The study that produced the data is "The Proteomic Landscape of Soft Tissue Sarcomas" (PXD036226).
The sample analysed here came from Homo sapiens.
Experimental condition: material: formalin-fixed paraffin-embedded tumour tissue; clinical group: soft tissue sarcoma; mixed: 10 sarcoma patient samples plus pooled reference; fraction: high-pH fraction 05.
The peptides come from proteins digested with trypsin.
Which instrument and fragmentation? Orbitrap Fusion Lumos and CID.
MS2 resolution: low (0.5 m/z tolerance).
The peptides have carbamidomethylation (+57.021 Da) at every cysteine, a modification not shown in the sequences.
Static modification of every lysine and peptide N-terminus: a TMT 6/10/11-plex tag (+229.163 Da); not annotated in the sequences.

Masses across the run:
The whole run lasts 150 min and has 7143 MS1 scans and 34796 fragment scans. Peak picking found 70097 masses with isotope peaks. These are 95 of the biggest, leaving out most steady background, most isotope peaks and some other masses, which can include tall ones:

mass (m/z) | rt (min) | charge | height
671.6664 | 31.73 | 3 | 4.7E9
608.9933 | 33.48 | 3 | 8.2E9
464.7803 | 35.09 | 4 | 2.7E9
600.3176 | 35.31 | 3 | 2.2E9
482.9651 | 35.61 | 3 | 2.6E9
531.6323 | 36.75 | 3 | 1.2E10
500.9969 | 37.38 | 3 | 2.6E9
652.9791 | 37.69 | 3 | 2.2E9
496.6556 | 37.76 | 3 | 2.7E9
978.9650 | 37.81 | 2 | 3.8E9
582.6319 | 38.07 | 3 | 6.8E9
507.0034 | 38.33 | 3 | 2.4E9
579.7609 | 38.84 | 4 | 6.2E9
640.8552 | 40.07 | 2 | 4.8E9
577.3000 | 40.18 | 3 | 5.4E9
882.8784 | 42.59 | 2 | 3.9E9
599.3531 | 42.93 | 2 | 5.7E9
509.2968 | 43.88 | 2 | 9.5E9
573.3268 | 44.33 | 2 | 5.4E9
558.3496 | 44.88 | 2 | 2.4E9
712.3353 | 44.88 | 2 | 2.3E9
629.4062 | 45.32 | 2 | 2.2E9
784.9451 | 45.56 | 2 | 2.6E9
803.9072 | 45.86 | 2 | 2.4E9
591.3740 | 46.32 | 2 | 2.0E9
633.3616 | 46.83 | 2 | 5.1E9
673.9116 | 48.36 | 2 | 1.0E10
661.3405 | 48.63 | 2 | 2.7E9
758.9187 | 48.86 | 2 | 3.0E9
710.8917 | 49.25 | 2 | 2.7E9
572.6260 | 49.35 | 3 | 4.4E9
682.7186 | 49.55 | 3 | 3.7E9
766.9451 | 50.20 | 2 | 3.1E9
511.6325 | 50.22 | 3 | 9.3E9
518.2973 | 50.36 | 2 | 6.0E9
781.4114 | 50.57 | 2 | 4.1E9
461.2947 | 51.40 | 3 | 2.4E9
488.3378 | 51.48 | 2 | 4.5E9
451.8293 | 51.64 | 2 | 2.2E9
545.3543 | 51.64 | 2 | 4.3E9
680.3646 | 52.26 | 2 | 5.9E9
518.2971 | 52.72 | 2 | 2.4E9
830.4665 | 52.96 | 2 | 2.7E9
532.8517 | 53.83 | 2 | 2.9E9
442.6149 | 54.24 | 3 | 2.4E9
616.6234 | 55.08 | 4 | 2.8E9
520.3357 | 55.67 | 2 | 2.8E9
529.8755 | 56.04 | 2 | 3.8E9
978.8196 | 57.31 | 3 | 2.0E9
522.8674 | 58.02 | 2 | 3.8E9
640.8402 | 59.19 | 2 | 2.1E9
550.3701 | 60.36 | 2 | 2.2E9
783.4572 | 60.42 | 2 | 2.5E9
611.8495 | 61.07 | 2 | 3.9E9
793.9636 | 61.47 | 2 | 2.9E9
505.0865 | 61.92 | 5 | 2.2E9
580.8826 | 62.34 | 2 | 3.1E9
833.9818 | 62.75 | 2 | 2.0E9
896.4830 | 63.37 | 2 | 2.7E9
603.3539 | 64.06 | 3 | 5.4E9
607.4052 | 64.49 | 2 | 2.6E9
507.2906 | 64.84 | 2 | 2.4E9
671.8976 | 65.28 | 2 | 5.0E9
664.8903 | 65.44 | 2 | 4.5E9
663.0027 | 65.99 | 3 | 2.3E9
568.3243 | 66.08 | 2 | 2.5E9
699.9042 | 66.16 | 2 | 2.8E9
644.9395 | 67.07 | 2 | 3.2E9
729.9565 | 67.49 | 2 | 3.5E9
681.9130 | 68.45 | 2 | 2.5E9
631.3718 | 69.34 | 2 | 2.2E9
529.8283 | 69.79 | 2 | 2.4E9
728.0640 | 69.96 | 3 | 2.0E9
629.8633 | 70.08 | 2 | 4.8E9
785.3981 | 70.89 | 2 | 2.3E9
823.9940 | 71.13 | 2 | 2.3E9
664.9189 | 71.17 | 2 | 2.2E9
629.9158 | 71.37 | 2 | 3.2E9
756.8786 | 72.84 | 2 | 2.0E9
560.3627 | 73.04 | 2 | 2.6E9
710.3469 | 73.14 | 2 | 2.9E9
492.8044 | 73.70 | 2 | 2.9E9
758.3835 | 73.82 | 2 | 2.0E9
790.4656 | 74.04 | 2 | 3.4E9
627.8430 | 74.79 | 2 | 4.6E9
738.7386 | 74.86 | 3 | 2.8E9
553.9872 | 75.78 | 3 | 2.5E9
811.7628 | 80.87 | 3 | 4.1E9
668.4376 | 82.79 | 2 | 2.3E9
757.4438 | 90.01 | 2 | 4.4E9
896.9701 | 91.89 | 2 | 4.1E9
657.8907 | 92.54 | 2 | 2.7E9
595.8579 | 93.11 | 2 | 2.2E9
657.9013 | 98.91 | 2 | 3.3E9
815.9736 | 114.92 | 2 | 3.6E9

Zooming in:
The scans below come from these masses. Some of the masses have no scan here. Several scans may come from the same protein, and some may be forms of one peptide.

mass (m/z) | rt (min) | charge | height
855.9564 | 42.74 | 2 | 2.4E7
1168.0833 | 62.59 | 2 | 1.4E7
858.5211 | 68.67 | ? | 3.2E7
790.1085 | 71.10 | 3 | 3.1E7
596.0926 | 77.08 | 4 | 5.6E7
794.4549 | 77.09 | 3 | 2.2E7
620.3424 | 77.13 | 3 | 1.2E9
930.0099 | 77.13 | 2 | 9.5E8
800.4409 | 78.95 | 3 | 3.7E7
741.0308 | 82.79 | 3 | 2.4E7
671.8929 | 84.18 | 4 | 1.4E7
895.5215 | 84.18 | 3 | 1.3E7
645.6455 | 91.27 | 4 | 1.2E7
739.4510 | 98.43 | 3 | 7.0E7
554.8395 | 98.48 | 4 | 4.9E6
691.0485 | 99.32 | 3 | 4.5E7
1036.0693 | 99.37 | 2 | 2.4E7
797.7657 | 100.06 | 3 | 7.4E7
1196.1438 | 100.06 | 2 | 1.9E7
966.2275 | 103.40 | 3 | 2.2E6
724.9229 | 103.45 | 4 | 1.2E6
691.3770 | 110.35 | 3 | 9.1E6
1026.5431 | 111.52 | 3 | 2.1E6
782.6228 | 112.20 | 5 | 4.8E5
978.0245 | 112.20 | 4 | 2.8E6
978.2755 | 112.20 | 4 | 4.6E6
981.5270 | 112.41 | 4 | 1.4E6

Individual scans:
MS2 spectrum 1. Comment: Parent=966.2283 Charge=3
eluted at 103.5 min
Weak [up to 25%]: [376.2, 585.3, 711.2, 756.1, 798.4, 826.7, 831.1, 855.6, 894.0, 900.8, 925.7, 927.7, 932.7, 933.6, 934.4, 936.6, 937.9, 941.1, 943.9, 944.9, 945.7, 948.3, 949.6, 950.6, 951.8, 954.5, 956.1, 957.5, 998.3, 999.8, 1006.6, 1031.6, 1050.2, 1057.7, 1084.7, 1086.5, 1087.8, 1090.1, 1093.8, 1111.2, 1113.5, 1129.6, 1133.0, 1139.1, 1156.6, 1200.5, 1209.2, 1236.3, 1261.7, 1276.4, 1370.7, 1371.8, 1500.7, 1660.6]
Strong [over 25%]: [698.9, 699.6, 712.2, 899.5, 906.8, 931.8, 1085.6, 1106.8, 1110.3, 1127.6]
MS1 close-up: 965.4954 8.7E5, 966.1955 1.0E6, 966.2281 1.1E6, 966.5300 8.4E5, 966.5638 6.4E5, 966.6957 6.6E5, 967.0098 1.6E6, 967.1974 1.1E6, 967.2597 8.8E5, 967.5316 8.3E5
Top hit: QLNLKLLDNWDSVTSTFSK - 99%
Identified fragments:
y1 376.2
b3 585.3
b8^2 698.9
b9^2 756.1
y5 798.4
y6 899.5
b11^2 906.8
b12-H2O^2 941.1
b13^2 999.8
b14^2 1050.2
b15-H2O^2 1084.7
y8 1085.6
y8 M+1 1086.5
b15^2 1093.8
y16^2 1156.6
y9 1200.5
y11 1500.7

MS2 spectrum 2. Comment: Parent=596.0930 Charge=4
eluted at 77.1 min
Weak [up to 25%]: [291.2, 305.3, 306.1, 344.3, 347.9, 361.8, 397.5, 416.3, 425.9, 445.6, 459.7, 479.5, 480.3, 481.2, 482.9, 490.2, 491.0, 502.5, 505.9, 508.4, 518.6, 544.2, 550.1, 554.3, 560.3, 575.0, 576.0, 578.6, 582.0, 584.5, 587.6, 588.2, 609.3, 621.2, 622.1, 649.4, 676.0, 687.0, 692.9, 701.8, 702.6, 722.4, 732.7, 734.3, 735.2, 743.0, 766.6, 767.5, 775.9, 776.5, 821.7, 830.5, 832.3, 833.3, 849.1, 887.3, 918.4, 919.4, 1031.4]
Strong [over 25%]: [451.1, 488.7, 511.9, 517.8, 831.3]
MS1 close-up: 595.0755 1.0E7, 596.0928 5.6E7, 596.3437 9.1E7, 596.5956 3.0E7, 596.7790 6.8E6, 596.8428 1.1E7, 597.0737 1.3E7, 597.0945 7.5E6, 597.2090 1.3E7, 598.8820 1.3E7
Top hit: LHELQE[Methyl]KLSPLGEEMR - 90%
Identified fragments:
b4^2 361.8
y7^2 416.3
b5^2 425.9
y8^2 459.7
b2 480.3
b2 M+1 481.2
b8^3 488.7
b9^3 517.8
b3 609.3
y5 621.2
y5 M+1 622.1
b14^3 692.9
b4 722.4
y6 734.3
y6 M+1 735.2
y11^2 766.6
b9^2 775.9
y12^2 830.5
y7 831.3
y7 M+1 832.3
y8 918.4
y8 M+1 919.4
y9 1031.4

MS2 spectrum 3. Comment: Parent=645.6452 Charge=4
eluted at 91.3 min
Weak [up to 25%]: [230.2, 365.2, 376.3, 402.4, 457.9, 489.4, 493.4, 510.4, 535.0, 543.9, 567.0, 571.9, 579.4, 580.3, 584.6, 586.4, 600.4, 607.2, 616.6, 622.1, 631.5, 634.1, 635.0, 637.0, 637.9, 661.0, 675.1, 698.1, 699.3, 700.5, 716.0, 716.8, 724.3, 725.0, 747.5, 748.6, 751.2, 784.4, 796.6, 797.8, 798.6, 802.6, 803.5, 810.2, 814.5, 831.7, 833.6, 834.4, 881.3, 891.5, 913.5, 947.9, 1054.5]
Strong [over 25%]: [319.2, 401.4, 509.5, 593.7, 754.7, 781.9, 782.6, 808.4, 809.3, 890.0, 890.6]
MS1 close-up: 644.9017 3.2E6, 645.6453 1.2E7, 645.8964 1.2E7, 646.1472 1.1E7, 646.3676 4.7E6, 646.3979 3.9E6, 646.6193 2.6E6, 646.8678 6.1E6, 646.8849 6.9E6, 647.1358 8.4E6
Top hit: unassigned

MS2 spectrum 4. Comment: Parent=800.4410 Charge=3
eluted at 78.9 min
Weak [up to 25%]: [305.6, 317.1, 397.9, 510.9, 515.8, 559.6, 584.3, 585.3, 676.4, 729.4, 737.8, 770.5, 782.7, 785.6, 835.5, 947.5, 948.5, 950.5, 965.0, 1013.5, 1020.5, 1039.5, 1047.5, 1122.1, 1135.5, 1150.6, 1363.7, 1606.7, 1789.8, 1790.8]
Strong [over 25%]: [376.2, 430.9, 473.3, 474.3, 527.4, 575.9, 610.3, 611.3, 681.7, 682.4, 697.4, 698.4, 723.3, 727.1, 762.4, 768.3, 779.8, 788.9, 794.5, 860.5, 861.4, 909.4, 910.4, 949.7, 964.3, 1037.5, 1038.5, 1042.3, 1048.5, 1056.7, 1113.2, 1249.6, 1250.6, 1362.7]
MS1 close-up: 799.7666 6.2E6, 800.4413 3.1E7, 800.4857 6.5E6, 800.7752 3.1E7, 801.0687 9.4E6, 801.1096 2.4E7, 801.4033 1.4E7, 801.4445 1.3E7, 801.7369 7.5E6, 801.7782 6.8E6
Top hit: SPIGLYSTSNIQDALHGQLR - 99%
Identified fragments:
y5^2 305.6
b1 317.1
y7^2 397.9
b6^2 430.9
y4 473.3
y4 M+1 474.3
b3 527.4
y10^2 575.9
b4 584.3
y5 610.3
y5 M+1 611.3
y12^2 676.4
b11^2 681.7
b5 697.4
b5 M+1 698.4
y6 723.3
y13^2 727.1
y14^2 770.5
y7 794.5
b6 860.5
b6 M+1 861.4
y8 909.4
y8 M+1 910.4
b7 947.5
b7 M+1 948.5
b16^2 964.3
y9-NH3 1020.5
y9 1037.5
y9 M+1 1038.5
y19^2 1042.3
b18-H2O^2 1047.5
b8 1048.5
b18^2 1056.7
b19^2 1113.2
b9 1135.5
y10 1150.6
b10 1249.6
b10 M+1 1250.6
b11 1362.7
b11 M+1 1363.7
b15 1789.8
b15 M+1 1790.8

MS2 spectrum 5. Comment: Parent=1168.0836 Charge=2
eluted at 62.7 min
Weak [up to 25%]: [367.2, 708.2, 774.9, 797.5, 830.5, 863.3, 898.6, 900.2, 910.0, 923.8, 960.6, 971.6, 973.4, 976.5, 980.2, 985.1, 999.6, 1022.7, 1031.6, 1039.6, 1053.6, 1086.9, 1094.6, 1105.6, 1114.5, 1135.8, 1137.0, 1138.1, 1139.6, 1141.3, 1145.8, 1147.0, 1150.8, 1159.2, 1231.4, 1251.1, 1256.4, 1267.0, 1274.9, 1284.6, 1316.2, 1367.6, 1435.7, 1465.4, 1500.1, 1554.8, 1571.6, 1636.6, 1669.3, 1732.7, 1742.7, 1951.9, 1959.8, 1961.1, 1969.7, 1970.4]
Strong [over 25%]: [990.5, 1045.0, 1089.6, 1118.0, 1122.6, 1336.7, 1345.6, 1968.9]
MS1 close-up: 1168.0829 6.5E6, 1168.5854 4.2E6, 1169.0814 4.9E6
Top hit: HPECFVCADCNLNLK - 99%
Identified fragments:
b1 367.2
y5 830.5
a6 or b14-H2O^2 971.6
y6-NH3 973.4
y14^2 985.1
y6 990.5
b6 999.6
y7 1105.6
p-H2O^2 1159.2
y9 1336.7
b9 1345.6
y10 1435.7
b12 1732.7
y12 1742.7
y14-NH3 1951.9
b14 1959.8
y14 1968.9
y14 M+1 1969.7

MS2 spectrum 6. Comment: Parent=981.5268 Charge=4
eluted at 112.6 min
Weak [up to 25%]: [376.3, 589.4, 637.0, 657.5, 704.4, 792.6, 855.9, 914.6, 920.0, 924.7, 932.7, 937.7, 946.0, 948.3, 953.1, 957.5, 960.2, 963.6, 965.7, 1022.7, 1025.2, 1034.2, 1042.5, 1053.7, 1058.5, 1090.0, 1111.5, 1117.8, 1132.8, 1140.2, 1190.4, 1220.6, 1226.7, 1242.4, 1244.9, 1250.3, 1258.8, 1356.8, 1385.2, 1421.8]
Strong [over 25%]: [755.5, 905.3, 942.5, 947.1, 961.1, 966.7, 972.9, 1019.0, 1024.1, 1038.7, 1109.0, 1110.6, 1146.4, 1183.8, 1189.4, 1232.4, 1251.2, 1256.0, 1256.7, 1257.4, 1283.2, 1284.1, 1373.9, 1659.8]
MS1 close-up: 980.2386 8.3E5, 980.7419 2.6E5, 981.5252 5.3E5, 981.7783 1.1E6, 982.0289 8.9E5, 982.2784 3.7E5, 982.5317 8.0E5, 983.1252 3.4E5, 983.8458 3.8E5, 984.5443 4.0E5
Top hit: EQLGPVTQEFWDNLE[Methyl]KETEGLRQEMSK - 55% / EQLGPVTQEFWDNLEKE[Methyl]TEGLRQEMSK - 25% / EQLGPVTQEFWDNLEKETE[Methyl]GLRQEMSK - 5%
Identified fragments (top candidate):
y1 376.3
y8^2 589.4
b4 657.5
y10^2 704.4
y15^3 755.5
y17^3 855.9
y18^3 905.3
y13^2 1019.0
y23^3 1090.0
y24^3 1109.0
b24^3 1110.6
y15^2 1132.8
y25^3 1146.4
b17^2 1258.8
y17^2 1283.2
y18^2 1356.8
b19^2 1373.9
b12 1659.8

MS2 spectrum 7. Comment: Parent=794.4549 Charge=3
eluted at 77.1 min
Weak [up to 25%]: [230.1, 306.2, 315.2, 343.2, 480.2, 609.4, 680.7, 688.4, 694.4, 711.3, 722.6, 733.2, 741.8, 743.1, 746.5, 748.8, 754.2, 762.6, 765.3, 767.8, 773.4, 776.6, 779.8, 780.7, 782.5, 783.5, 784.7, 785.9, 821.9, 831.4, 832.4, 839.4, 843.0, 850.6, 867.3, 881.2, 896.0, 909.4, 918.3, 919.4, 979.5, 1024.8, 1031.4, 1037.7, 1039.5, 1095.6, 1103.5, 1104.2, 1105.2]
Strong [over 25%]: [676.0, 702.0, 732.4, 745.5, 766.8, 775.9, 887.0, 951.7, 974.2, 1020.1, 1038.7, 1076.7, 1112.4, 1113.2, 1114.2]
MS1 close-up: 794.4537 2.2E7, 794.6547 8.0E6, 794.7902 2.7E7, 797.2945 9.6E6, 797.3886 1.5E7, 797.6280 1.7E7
Same neutral mass as scan 2, at another charge and at about the same time. Recurring here: scan 2's b2, b3, b4, b9^2, y7, y8, y9 and y11^2.
Top hit: LHELQE[Methyl]KLSPLGEEMR - 90%
Identified fragments:
y2 306.2
a1 315.2
b1 343.2
b2 480.2
b3 609.4
b7^2 676.0
b4 722.6
b8^2 732.4
y11^2 766.8
b9^2 775.9
y7 831.4
y7 M+1 832.4
b5 850.6
b11^2 881.2
y13^2 887.0
b12^2 909.4
y8 918.3
y8 M+1 919.4
y14^2 951.7
b13^2 974.2
y15^2 1020.1
y9 1031.4
b14^2 1038.7
b15^2 1104.2

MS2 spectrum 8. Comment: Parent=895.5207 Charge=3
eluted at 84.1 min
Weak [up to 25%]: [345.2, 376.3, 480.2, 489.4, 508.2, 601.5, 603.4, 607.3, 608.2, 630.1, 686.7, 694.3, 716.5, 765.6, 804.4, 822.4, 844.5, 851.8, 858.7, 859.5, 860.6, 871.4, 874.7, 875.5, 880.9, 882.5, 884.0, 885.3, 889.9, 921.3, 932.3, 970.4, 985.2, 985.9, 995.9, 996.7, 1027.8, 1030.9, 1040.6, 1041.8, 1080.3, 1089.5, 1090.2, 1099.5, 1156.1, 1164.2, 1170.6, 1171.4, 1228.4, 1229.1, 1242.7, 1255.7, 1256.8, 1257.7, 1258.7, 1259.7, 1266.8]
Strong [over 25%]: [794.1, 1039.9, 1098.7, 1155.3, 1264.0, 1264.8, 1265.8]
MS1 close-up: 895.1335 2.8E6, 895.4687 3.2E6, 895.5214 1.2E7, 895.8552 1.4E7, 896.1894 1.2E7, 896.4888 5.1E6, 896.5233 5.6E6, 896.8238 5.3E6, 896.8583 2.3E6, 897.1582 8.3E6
Top hit: DYVSQFEGSALGKQLNLK - 99%
Identified fragments:
b1 345.2
y1 376.3
a2 480.2
y2 489.4
b2 508.2
y6^2 601.5
y3 603.4
b3 607.3
b3 M+1 608.2
y7^2 630.1
b4 694.3
y4 716.5
y10^2 765.6
y11^2 794.1
b5-H2O 804.4
b5 822.4
y5 844.5
y12^2 858.7
b13^2 921.3
y13^2 932.3
b14^2 985.2
y14^2 995.9
y15^2 1039.9
b15^2 1041.8
y16-H2O^2 1080.3
y16^2 or b16-H2O^2 1089.5
b16^2 1098.7
b17^2 1155.3
y17^2 1170.6
b9 1242.7
y7 1258.7
y7 M+1 1259.7

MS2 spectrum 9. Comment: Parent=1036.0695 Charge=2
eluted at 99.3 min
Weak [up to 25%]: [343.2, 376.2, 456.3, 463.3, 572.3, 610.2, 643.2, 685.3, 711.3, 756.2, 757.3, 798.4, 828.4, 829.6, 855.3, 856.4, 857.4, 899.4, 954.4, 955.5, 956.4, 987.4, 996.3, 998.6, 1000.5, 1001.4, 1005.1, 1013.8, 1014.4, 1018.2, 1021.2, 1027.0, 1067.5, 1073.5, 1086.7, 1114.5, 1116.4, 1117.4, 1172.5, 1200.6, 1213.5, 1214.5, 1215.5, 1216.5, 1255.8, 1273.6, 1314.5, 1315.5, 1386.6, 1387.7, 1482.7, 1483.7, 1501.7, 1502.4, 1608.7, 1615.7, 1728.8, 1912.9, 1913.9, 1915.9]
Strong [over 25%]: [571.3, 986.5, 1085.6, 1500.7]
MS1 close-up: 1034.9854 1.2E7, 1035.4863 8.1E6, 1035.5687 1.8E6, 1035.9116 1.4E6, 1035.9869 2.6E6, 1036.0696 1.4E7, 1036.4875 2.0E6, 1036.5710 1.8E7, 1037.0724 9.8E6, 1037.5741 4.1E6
Against scan 1, this peptide measures about 825.54 Da lighter. The peaks in common include scan 1's y1, y5, y6, y8, y9 and y11.
Top hit: LLDNWDSVTSTFSK - 99%
Identified fragments:
b1 343.2
y1 376.2
b2 456.3
y2 463.3
b3 571.3
b3 M+1 572.3
y3 610.2
b4 685.3
y4 711.3
y5 798.4
y6 899.4
b6 986.5
b6 M+1 987.4
y7 998.6
p-H2O^2 1027.0
y8-H2O 1067.5
b7 1073.5
y8 1085.6
y8 M+1 1086.7
b8 1172.5
y9 1200.6
b9 1273.6
y10 1386.6
y10 M+1 1387.7
y11-H2O 1482.7
y11-NH3 1483.7
y11 1500.7
y11 M+1 1501.7
b12 1608.7
y12 1615.7
y13 1728.8

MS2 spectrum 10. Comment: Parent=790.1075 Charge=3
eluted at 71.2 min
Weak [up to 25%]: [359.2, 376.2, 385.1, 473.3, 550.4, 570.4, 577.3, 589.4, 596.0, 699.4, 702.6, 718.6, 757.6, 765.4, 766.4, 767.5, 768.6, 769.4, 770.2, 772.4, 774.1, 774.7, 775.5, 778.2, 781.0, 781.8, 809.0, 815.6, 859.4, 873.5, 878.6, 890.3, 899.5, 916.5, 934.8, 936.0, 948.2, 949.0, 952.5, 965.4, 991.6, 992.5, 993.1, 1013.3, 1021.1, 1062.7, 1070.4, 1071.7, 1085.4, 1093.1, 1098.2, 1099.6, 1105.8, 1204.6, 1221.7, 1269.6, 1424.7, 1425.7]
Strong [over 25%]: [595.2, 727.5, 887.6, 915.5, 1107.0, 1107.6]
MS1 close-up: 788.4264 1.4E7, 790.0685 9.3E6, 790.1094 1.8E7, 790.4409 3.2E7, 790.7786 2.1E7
Top hit: INLESEPQEFKPIGTAH - 99%
Identified fragments:
y4 385.1
y8^2 550.4
b3 570.4
y6-H2O 577.3
y6 595.2
b4 699.4
y11^2 727.5
b5-NH3 769.4
b11-H2O^2 878.6
b11^2 887.6
b6 915.5
b6 M+1 916.5
y7 952.5
b13^2 992.5
b14^2 1021.1
b15^2 1071.7
b16-H2O^2 1098.2
y8 1099.6
b16^2 1107.0
b9 1269.6

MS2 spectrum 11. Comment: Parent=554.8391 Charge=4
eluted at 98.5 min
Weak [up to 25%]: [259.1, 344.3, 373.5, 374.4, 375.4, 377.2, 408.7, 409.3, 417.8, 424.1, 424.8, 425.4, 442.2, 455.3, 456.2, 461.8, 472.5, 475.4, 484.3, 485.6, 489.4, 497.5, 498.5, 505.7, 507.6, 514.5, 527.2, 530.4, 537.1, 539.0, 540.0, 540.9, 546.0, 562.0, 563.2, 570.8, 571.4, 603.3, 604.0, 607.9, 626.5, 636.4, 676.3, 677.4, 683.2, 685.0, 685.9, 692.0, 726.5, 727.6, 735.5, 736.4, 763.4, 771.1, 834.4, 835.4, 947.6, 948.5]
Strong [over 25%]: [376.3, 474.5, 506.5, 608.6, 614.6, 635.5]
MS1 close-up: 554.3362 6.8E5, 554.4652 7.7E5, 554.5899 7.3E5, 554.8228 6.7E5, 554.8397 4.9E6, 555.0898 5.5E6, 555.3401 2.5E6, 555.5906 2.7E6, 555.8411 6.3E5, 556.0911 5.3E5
Top hit: not identified

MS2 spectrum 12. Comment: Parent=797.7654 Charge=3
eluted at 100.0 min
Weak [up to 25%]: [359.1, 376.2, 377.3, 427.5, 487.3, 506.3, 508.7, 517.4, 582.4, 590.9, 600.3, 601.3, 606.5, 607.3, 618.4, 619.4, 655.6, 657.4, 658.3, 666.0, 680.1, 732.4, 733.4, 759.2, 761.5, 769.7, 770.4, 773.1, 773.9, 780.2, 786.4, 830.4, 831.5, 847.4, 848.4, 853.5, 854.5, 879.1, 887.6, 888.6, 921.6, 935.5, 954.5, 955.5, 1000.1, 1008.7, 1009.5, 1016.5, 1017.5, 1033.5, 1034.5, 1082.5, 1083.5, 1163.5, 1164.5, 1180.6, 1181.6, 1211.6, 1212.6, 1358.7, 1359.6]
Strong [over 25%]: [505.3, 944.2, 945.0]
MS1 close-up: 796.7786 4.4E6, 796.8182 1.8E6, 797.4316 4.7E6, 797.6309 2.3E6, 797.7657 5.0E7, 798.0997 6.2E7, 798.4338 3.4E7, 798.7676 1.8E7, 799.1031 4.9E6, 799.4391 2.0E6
Top hit: EQLGPVTQEFWDNLEK - 99%
Identified fragments:
b1 359.1
y1 376.2
y1 M+1 377.3
y2 505.3
y2 M+1 506.3
b3-H2O 582.4
b3 600.3
b9^2 606.5
y3 618.4
y3 M+1 619.4
b4 657.4
b4 M+1 658.3
b10^2 680.1
y4 732.4
y4 M+1 733.4
b11^2 773.1
y5 847.4
y5 M+1 848.4
b6 853.5
b6 M+1 854.5
b13^2 or y13-H2O^2 887.6
b14^2 944.2
b7 954.5
b7 M+1 955.5
b15^2 1008.7
y6-NH3 1016.5
y6 1033.5
y6 M+1 1034.5
b8 1082.5
b8 M+1 1083.5
y7 1180.6
y7 M+1 1181.6
b9 1211.6
b9 M+1 1212.6
b10 1358.7
b10 M+1 1359.6

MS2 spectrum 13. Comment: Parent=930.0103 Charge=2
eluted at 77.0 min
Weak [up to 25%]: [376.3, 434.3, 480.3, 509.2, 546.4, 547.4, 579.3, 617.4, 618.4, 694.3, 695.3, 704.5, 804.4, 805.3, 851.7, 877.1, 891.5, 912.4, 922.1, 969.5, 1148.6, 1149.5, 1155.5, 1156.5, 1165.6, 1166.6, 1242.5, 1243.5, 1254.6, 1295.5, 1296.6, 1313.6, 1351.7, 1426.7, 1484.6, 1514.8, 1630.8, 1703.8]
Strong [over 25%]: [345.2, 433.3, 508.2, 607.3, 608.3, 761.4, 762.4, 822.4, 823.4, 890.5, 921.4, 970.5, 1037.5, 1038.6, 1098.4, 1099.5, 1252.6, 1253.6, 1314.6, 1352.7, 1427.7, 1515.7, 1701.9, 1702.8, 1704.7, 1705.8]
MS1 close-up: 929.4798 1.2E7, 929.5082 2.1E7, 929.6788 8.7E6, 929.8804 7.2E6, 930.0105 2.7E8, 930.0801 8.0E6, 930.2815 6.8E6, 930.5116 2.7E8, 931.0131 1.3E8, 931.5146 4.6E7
Against scan 8, this peptide measures about 825.53 Da lighter. Recurring here: that scan's b1, b2, b3, b4, b5, b9 and y1. Moved by the same mass: that scan's y7 to 433.3 (y2 here).
Top hit: DYVSQFEGSALGK - 99%
Identified fragments:
b1 345.2
y1 376.3
y2 433.3
y2 M+1 434.3
a2 480.3
b2 508.2
b2 M+1 509.2
y3 546.4
a3 579.3
b3 607.3
y4 617.4
b4 694.3
b4 M+1 695.3
y5 704.5
y6 761.4
y6 M+1 762.4
b5-H2O 804.4
b5 822.4
y7 890.5
y7 M+1 891.5
p-H2O^2 921.4
b6 969.5
y8 1037.5
b7 1098.4
y9-NH3 1148.6
y9-NH3 M+1 1149.5
b8 1155.5
y9 1165.6
b9 1242.5
y10 1252.6
b10-H2O 1295.5
b10-NH3 1296.6
b10 1313.6
y11 1351.7
b11 1426.7
y12 1514.8

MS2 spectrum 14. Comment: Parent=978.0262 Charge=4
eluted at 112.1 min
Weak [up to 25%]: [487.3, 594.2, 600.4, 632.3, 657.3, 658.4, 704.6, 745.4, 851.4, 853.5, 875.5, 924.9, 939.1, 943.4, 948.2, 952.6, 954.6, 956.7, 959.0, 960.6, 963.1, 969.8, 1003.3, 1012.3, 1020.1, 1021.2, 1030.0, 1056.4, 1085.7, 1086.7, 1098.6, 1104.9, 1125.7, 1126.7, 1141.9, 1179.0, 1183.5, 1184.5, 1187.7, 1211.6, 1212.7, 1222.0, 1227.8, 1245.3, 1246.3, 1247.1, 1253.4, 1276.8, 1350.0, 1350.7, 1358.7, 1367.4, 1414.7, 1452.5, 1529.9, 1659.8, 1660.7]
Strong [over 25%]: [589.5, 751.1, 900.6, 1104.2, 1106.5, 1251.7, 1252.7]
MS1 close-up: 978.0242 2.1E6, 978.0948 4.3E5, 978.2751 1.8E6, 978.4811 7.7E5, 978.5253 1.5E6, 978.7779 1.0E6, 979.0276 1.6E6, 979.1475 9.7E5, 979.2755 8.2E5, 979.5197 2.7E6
Compared with scan 12, this peptide measures about 1517.80 Da heavier. Recurring here: that scan's b3, b4, b6, b7, b9 and b10.
Top hit: EQLGPVTQEFWDNLEKETEGLRQEMSK - 99%
Identified fragments:
b2 487.3
y8^2 589.5
y3 594.2
b3 600.4
b4 657.3
b4 M+1 658.4
y10^2 704.6
y15^3 751.1
y5 851.4
b6 853.5
y19^3 943.4
b7 954.6
y13^2 1012.3
y24^3 1104.2
y15^2 1125.7
y16^2 or a9 1183.5
b9 1211.6
b9 M+1 1212.7
b17^2 1251.7
y18^2 1350.0
b10 1358.7
y19^2 1414.7
b22^2 1529.9
b12 1659.8
b12 M+1 1660.7

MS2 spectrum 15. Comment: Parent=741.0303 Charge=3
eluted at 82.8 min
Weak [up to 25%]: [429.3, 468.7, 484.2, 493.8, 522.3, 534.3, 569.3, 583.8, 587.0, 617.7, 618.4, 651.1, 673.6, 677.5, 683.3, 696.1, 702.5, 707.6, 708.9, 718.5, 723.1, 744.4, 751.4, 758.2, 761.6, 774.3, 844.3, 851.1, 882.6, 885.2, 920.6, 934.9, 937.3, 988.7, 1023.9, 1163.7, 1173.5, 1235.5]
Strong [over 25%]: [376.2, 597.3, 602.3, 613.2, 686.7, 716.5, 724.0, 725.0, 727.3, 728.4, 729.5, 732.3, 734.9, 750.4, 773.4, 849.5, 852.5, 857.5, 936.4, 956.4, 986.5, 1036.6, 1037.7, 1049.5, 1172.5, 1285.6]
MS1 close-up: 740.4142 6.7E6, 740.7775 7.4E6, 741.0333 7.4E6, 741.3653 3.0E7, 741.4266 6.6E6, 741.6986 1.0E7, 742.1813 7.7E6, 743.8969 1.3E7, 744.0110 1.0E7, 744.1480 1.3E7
Top hit: GYFFIEGELYCETHAR - 99%
Identified fragments:
y7^2 468.7
y4 484.2
a3 569.3
b8^2 587.0
b3 597.3
y5 613.2
y10^2 618.4
y11^2 683.3
b10^2 725.0
b4 744.4
y6 773.4
y6 M+1 774.3
b5 857.5
y7 936.4
y7 M+1 937.3
b6 986.5
b14^2 988.7
b15^2 1023.9
y8 1049.5
b8 1172.5
b8 M+1 1173.5
y10 1235.5
b9 1285.6

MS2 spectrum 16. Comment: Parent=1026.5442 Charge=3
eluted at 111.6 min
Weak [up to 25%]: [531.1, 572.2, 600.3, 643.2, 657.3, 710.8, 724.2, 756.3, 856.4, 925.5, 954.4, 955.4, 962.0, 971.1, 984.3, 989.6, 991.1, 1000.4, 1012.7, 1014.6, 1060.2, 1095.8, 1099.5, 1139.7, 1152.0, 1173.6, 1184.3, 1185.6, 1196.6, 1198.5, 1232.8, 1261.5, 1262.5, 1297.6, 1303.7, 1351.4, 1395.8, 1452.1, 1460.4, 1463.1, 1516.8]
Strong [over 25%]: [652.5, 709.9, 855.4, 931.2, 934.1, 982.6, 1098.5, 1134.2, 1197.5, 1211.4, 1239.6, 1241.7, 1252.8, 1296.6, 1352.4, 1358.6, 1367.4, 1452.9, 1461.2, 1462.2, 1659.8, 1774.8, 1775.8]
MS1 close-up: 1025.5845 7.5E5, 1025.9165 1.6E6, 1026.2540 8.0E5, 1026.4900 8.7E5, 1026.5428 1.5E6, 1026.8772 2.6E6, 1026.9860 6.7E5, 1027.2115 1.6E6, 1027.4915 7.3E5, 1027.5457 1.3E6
Against scan 12, the neutral mass is about 686.34 Da heavier. Recurring here: that scan's b3, b4, b7 and b10.
Top hit: EQLGPVTQEFWDN[Deamidated]LEKETEGLR - 99%
Identified fragments:
a3 572.2
b3 600.3
y9^2 652.5
b4 657.3
y10^2 709.9
y13^2 934.1
b7 954.4
y14-H2O^2 989.6
y8-NH3 1173.6
y18^2 or b9 1211.4
y19^2 1239.6
y20^2 1296.6
y9 1303.7
b10 1358.6
b19^2 1367.4
b20^2 1395.8
b21^2 1452.1
b12 1659.8
b13 1774.8

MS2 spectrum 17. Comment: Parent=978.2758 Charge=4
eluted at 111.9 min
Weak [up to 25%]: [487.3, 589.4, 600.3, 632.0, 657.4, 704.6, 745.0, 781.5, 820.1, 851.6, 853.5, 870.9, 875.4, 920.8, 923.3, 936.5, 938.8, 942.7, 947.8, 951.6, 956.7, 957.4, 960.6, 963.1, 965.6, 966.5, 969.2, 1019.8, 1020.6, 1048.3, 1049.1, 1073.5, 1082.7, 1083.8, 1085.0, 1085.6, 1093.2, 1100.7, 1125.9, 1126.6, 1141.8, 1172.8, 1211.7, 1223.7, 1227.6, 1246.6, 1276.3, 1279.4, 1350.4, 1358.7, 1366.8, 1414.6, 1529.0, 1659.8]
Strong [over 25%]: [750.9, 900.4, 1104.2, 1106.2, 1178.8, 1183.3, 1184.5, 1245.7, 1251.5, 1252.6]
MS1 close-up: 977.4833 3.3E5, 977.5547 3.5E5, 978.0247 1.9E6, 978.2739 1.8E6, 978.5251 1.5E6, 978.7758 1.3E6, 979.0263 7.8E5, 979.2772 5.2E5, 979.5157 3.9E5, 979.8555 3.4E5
Top hit: EQLGPVTQEFWDNLEKETEGLRQEMSK picked at isotope +1 - 98%
Identified fragments:
b2 487.3
y8^2 589.4
b3 600.3
b4 657.4
y10^2 704.6
y15^3 750.9
y5 851.6
b6 853.5
y18^3 900.4
b7-H2O 936.5
y12^2 947.8
y21^3 1019.8
b8 1082.7
y24^3 1104.2
b24^3 1106.2
y15^2 1125.9
y25^3 1141.8
y16^2 1183.3
b9 1211.7
b17^2 1251.5
y17^2 1276.3
b10 1358.7
b19^2 1366.8
y19^2 1414.6
y21^2 1529.0
b12 1659.8

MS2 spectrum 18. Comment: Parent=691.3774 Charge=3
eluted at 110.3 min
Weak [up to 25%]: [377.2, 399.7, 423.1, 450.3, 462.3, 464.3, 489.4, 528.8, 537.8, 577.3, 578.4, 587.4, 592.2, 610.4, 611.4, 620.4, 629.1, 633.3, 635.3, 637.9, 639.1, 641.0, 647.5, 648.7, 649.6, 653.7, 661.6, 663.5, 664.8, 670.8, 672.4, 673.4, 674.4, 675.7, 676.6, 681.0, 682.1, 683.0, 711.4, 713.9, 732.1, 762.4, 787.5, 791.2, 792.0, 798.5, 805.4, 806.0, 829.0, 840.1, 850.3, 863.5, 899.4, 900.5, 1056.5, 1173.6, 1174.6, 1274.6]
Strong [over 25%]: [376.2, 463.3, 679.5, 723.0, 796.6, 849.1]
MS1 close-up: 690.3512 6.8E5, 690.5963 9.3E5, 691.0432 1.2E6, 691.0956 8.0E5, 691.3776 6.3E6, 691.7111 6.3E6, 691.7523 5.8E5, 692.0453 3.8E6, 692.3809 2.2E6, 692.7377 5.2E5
Compared with scan 9, this peptide measures about 0.99 Da heavier. Shared peaks include that scan's y1, y2, y3, y4, y5 and y6.
Top hit: LLDN[Deamidated]WDSVTSTFSK - 80%
Identified fragments:
y1 376.2
y1 M+1 377.2
y6^2 450.3
y2 463.3
y2 M+1 464.3
b7^2 537.8
b8-H2O^2 578.4
b8^2 587.4
y3 610.4
y3 M+1 611.4
b9^2 637.9
b10-H2O^2 672.4
y4 711.4
b11-H2O^2 723.0
b11^2 732.1
b12-H2O^2 796.6
y5 798.5
b12^2 805.4
b13-H2O^2 840.1
b13^2 849.1
y6 899.4
y6 M+1 900.5
b8 1173.6
b8 M+1 1174.6
b9 1274.6

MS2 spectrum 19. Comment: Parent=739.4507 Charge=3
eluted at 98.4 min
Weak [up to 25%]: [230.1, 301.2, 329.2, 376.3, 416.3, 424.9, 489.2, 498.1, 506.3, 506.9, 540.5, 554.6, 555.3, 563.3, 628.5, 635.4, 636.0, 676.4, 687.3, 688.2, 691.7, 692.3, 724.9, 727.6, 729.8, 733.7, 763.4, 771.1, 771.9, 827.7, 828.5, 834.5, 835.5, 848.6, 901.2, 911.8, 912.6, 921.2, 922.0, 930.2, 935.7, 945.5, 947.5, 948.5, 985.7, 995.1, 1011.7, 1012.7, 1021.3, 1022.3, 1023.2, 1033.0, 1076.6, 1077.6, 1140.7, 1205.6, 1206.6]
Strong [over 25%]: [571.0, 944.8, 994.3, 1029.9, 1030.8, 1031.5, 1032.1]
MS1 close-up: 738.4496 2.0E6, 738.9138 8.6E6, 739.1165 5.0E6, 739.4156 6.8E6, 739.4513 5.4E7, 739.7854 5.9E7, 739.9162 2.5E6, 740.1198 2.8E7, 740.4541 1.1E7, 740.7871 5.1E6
Top hit: no peptide assigned

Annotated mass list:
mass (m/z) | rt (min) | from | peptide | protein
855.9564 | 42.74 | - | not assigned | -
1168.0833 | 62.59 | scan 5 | HPECFVCADCNLNLK | PDLIM3 (or a close relative)
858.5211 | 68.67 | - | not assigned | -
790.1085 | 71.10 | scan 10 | INLESEPQEFKPIGTAH | PDLIM3 (or a close relative)
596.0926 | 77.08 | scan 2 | LHELQE[Methyl]KLSPLGEEMR | APOA1
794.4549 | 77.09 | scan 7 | LHELQE[Methyl]KLSPLGEEMR | APOA1
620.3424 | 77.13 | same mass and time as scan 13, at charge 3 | DYVSQFEGSALGK | APOA1
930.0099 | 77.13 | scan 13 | DYVSQFEGSALGK | APOA1
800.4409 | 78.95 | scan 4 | SPIGLYSTSNIQDALHGQLR | PDLIM3 (or a close relative)
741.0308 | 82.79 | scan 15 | GYFFIEGELYCETHAR | PDLIM3 (or a close relative)
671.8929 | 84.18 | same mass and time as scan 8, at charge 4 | DYVSQFEGSALGKQLNLK | APOA1
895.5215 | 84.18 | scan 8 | DYVSQFEGSALGKQLNLK | APOA1
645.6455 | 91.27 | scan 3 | not assigned | -
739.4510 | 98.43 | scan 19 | not assigned | -
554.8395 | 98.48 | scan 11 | not assigned | -
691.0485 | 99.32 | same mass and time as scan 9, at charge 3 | LLDNWDSVTSTFSK | APOA1
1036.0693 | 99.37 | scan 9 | LLDNWDSVTSTFSK | APOA1
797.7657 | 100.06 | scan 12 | EQLGPVTQEFWDNLEK | APOA1
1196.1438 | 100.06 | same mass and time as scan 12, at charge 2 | EQLGPVTQEFWDNLEK | APOA1
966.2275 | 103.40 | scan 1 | QLNLKLLDNWDSVTSTFSK | APOA1
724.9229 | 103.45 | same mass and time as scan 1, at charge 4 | QLNLKLLDNWDSVTSTFSK | APOA1
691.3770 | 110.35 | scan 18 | LLDN[Deamidated]WDSVTSTFSK (uncertain) | APOA1, if the peptide is right
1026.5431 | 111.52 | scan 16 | EQLGPVTQEFWDN[Deamidated]LEKETEGLR | APOA1
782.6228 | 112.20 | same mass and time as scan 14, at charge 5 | EQLGPVTQEFWDNLEKETEGLRQEMSK | APOA1
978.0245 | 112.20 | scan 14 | EQLGPVTQEFWDNLEKETEGLRQEMSK | APOA1
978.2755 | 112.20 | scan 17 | EQLGPVTQEFWDNLEKETEGLRQEMSK picked at isotope +1 | APOA1
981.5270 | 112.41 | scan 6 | EQLGPVTQEFWDNLE[Methyl]KETEGLRQEMSK (site uncertain) | APOA1

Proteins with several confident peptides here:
- Scans 1, 2, 6, 7, 8, 9, 12, 13, 14, 16 and 17: 8 peptides of Apolipoprotein A-I (APOA1, P02647). These scans cover residues 52-83, 86-112 and 158-173 of its 267 residues. Scan 18 may belong here too.
- Scans 4, 5, 10 and 15: 4 peptides of Isoform 2 of PDZ and LIM domain protein 3 (PDLIM3, Q53GG5-2). These scans cover residues 103-119, 145-164, 266-280 and 283-298 of its 316 residues. Each could also come from a close relative.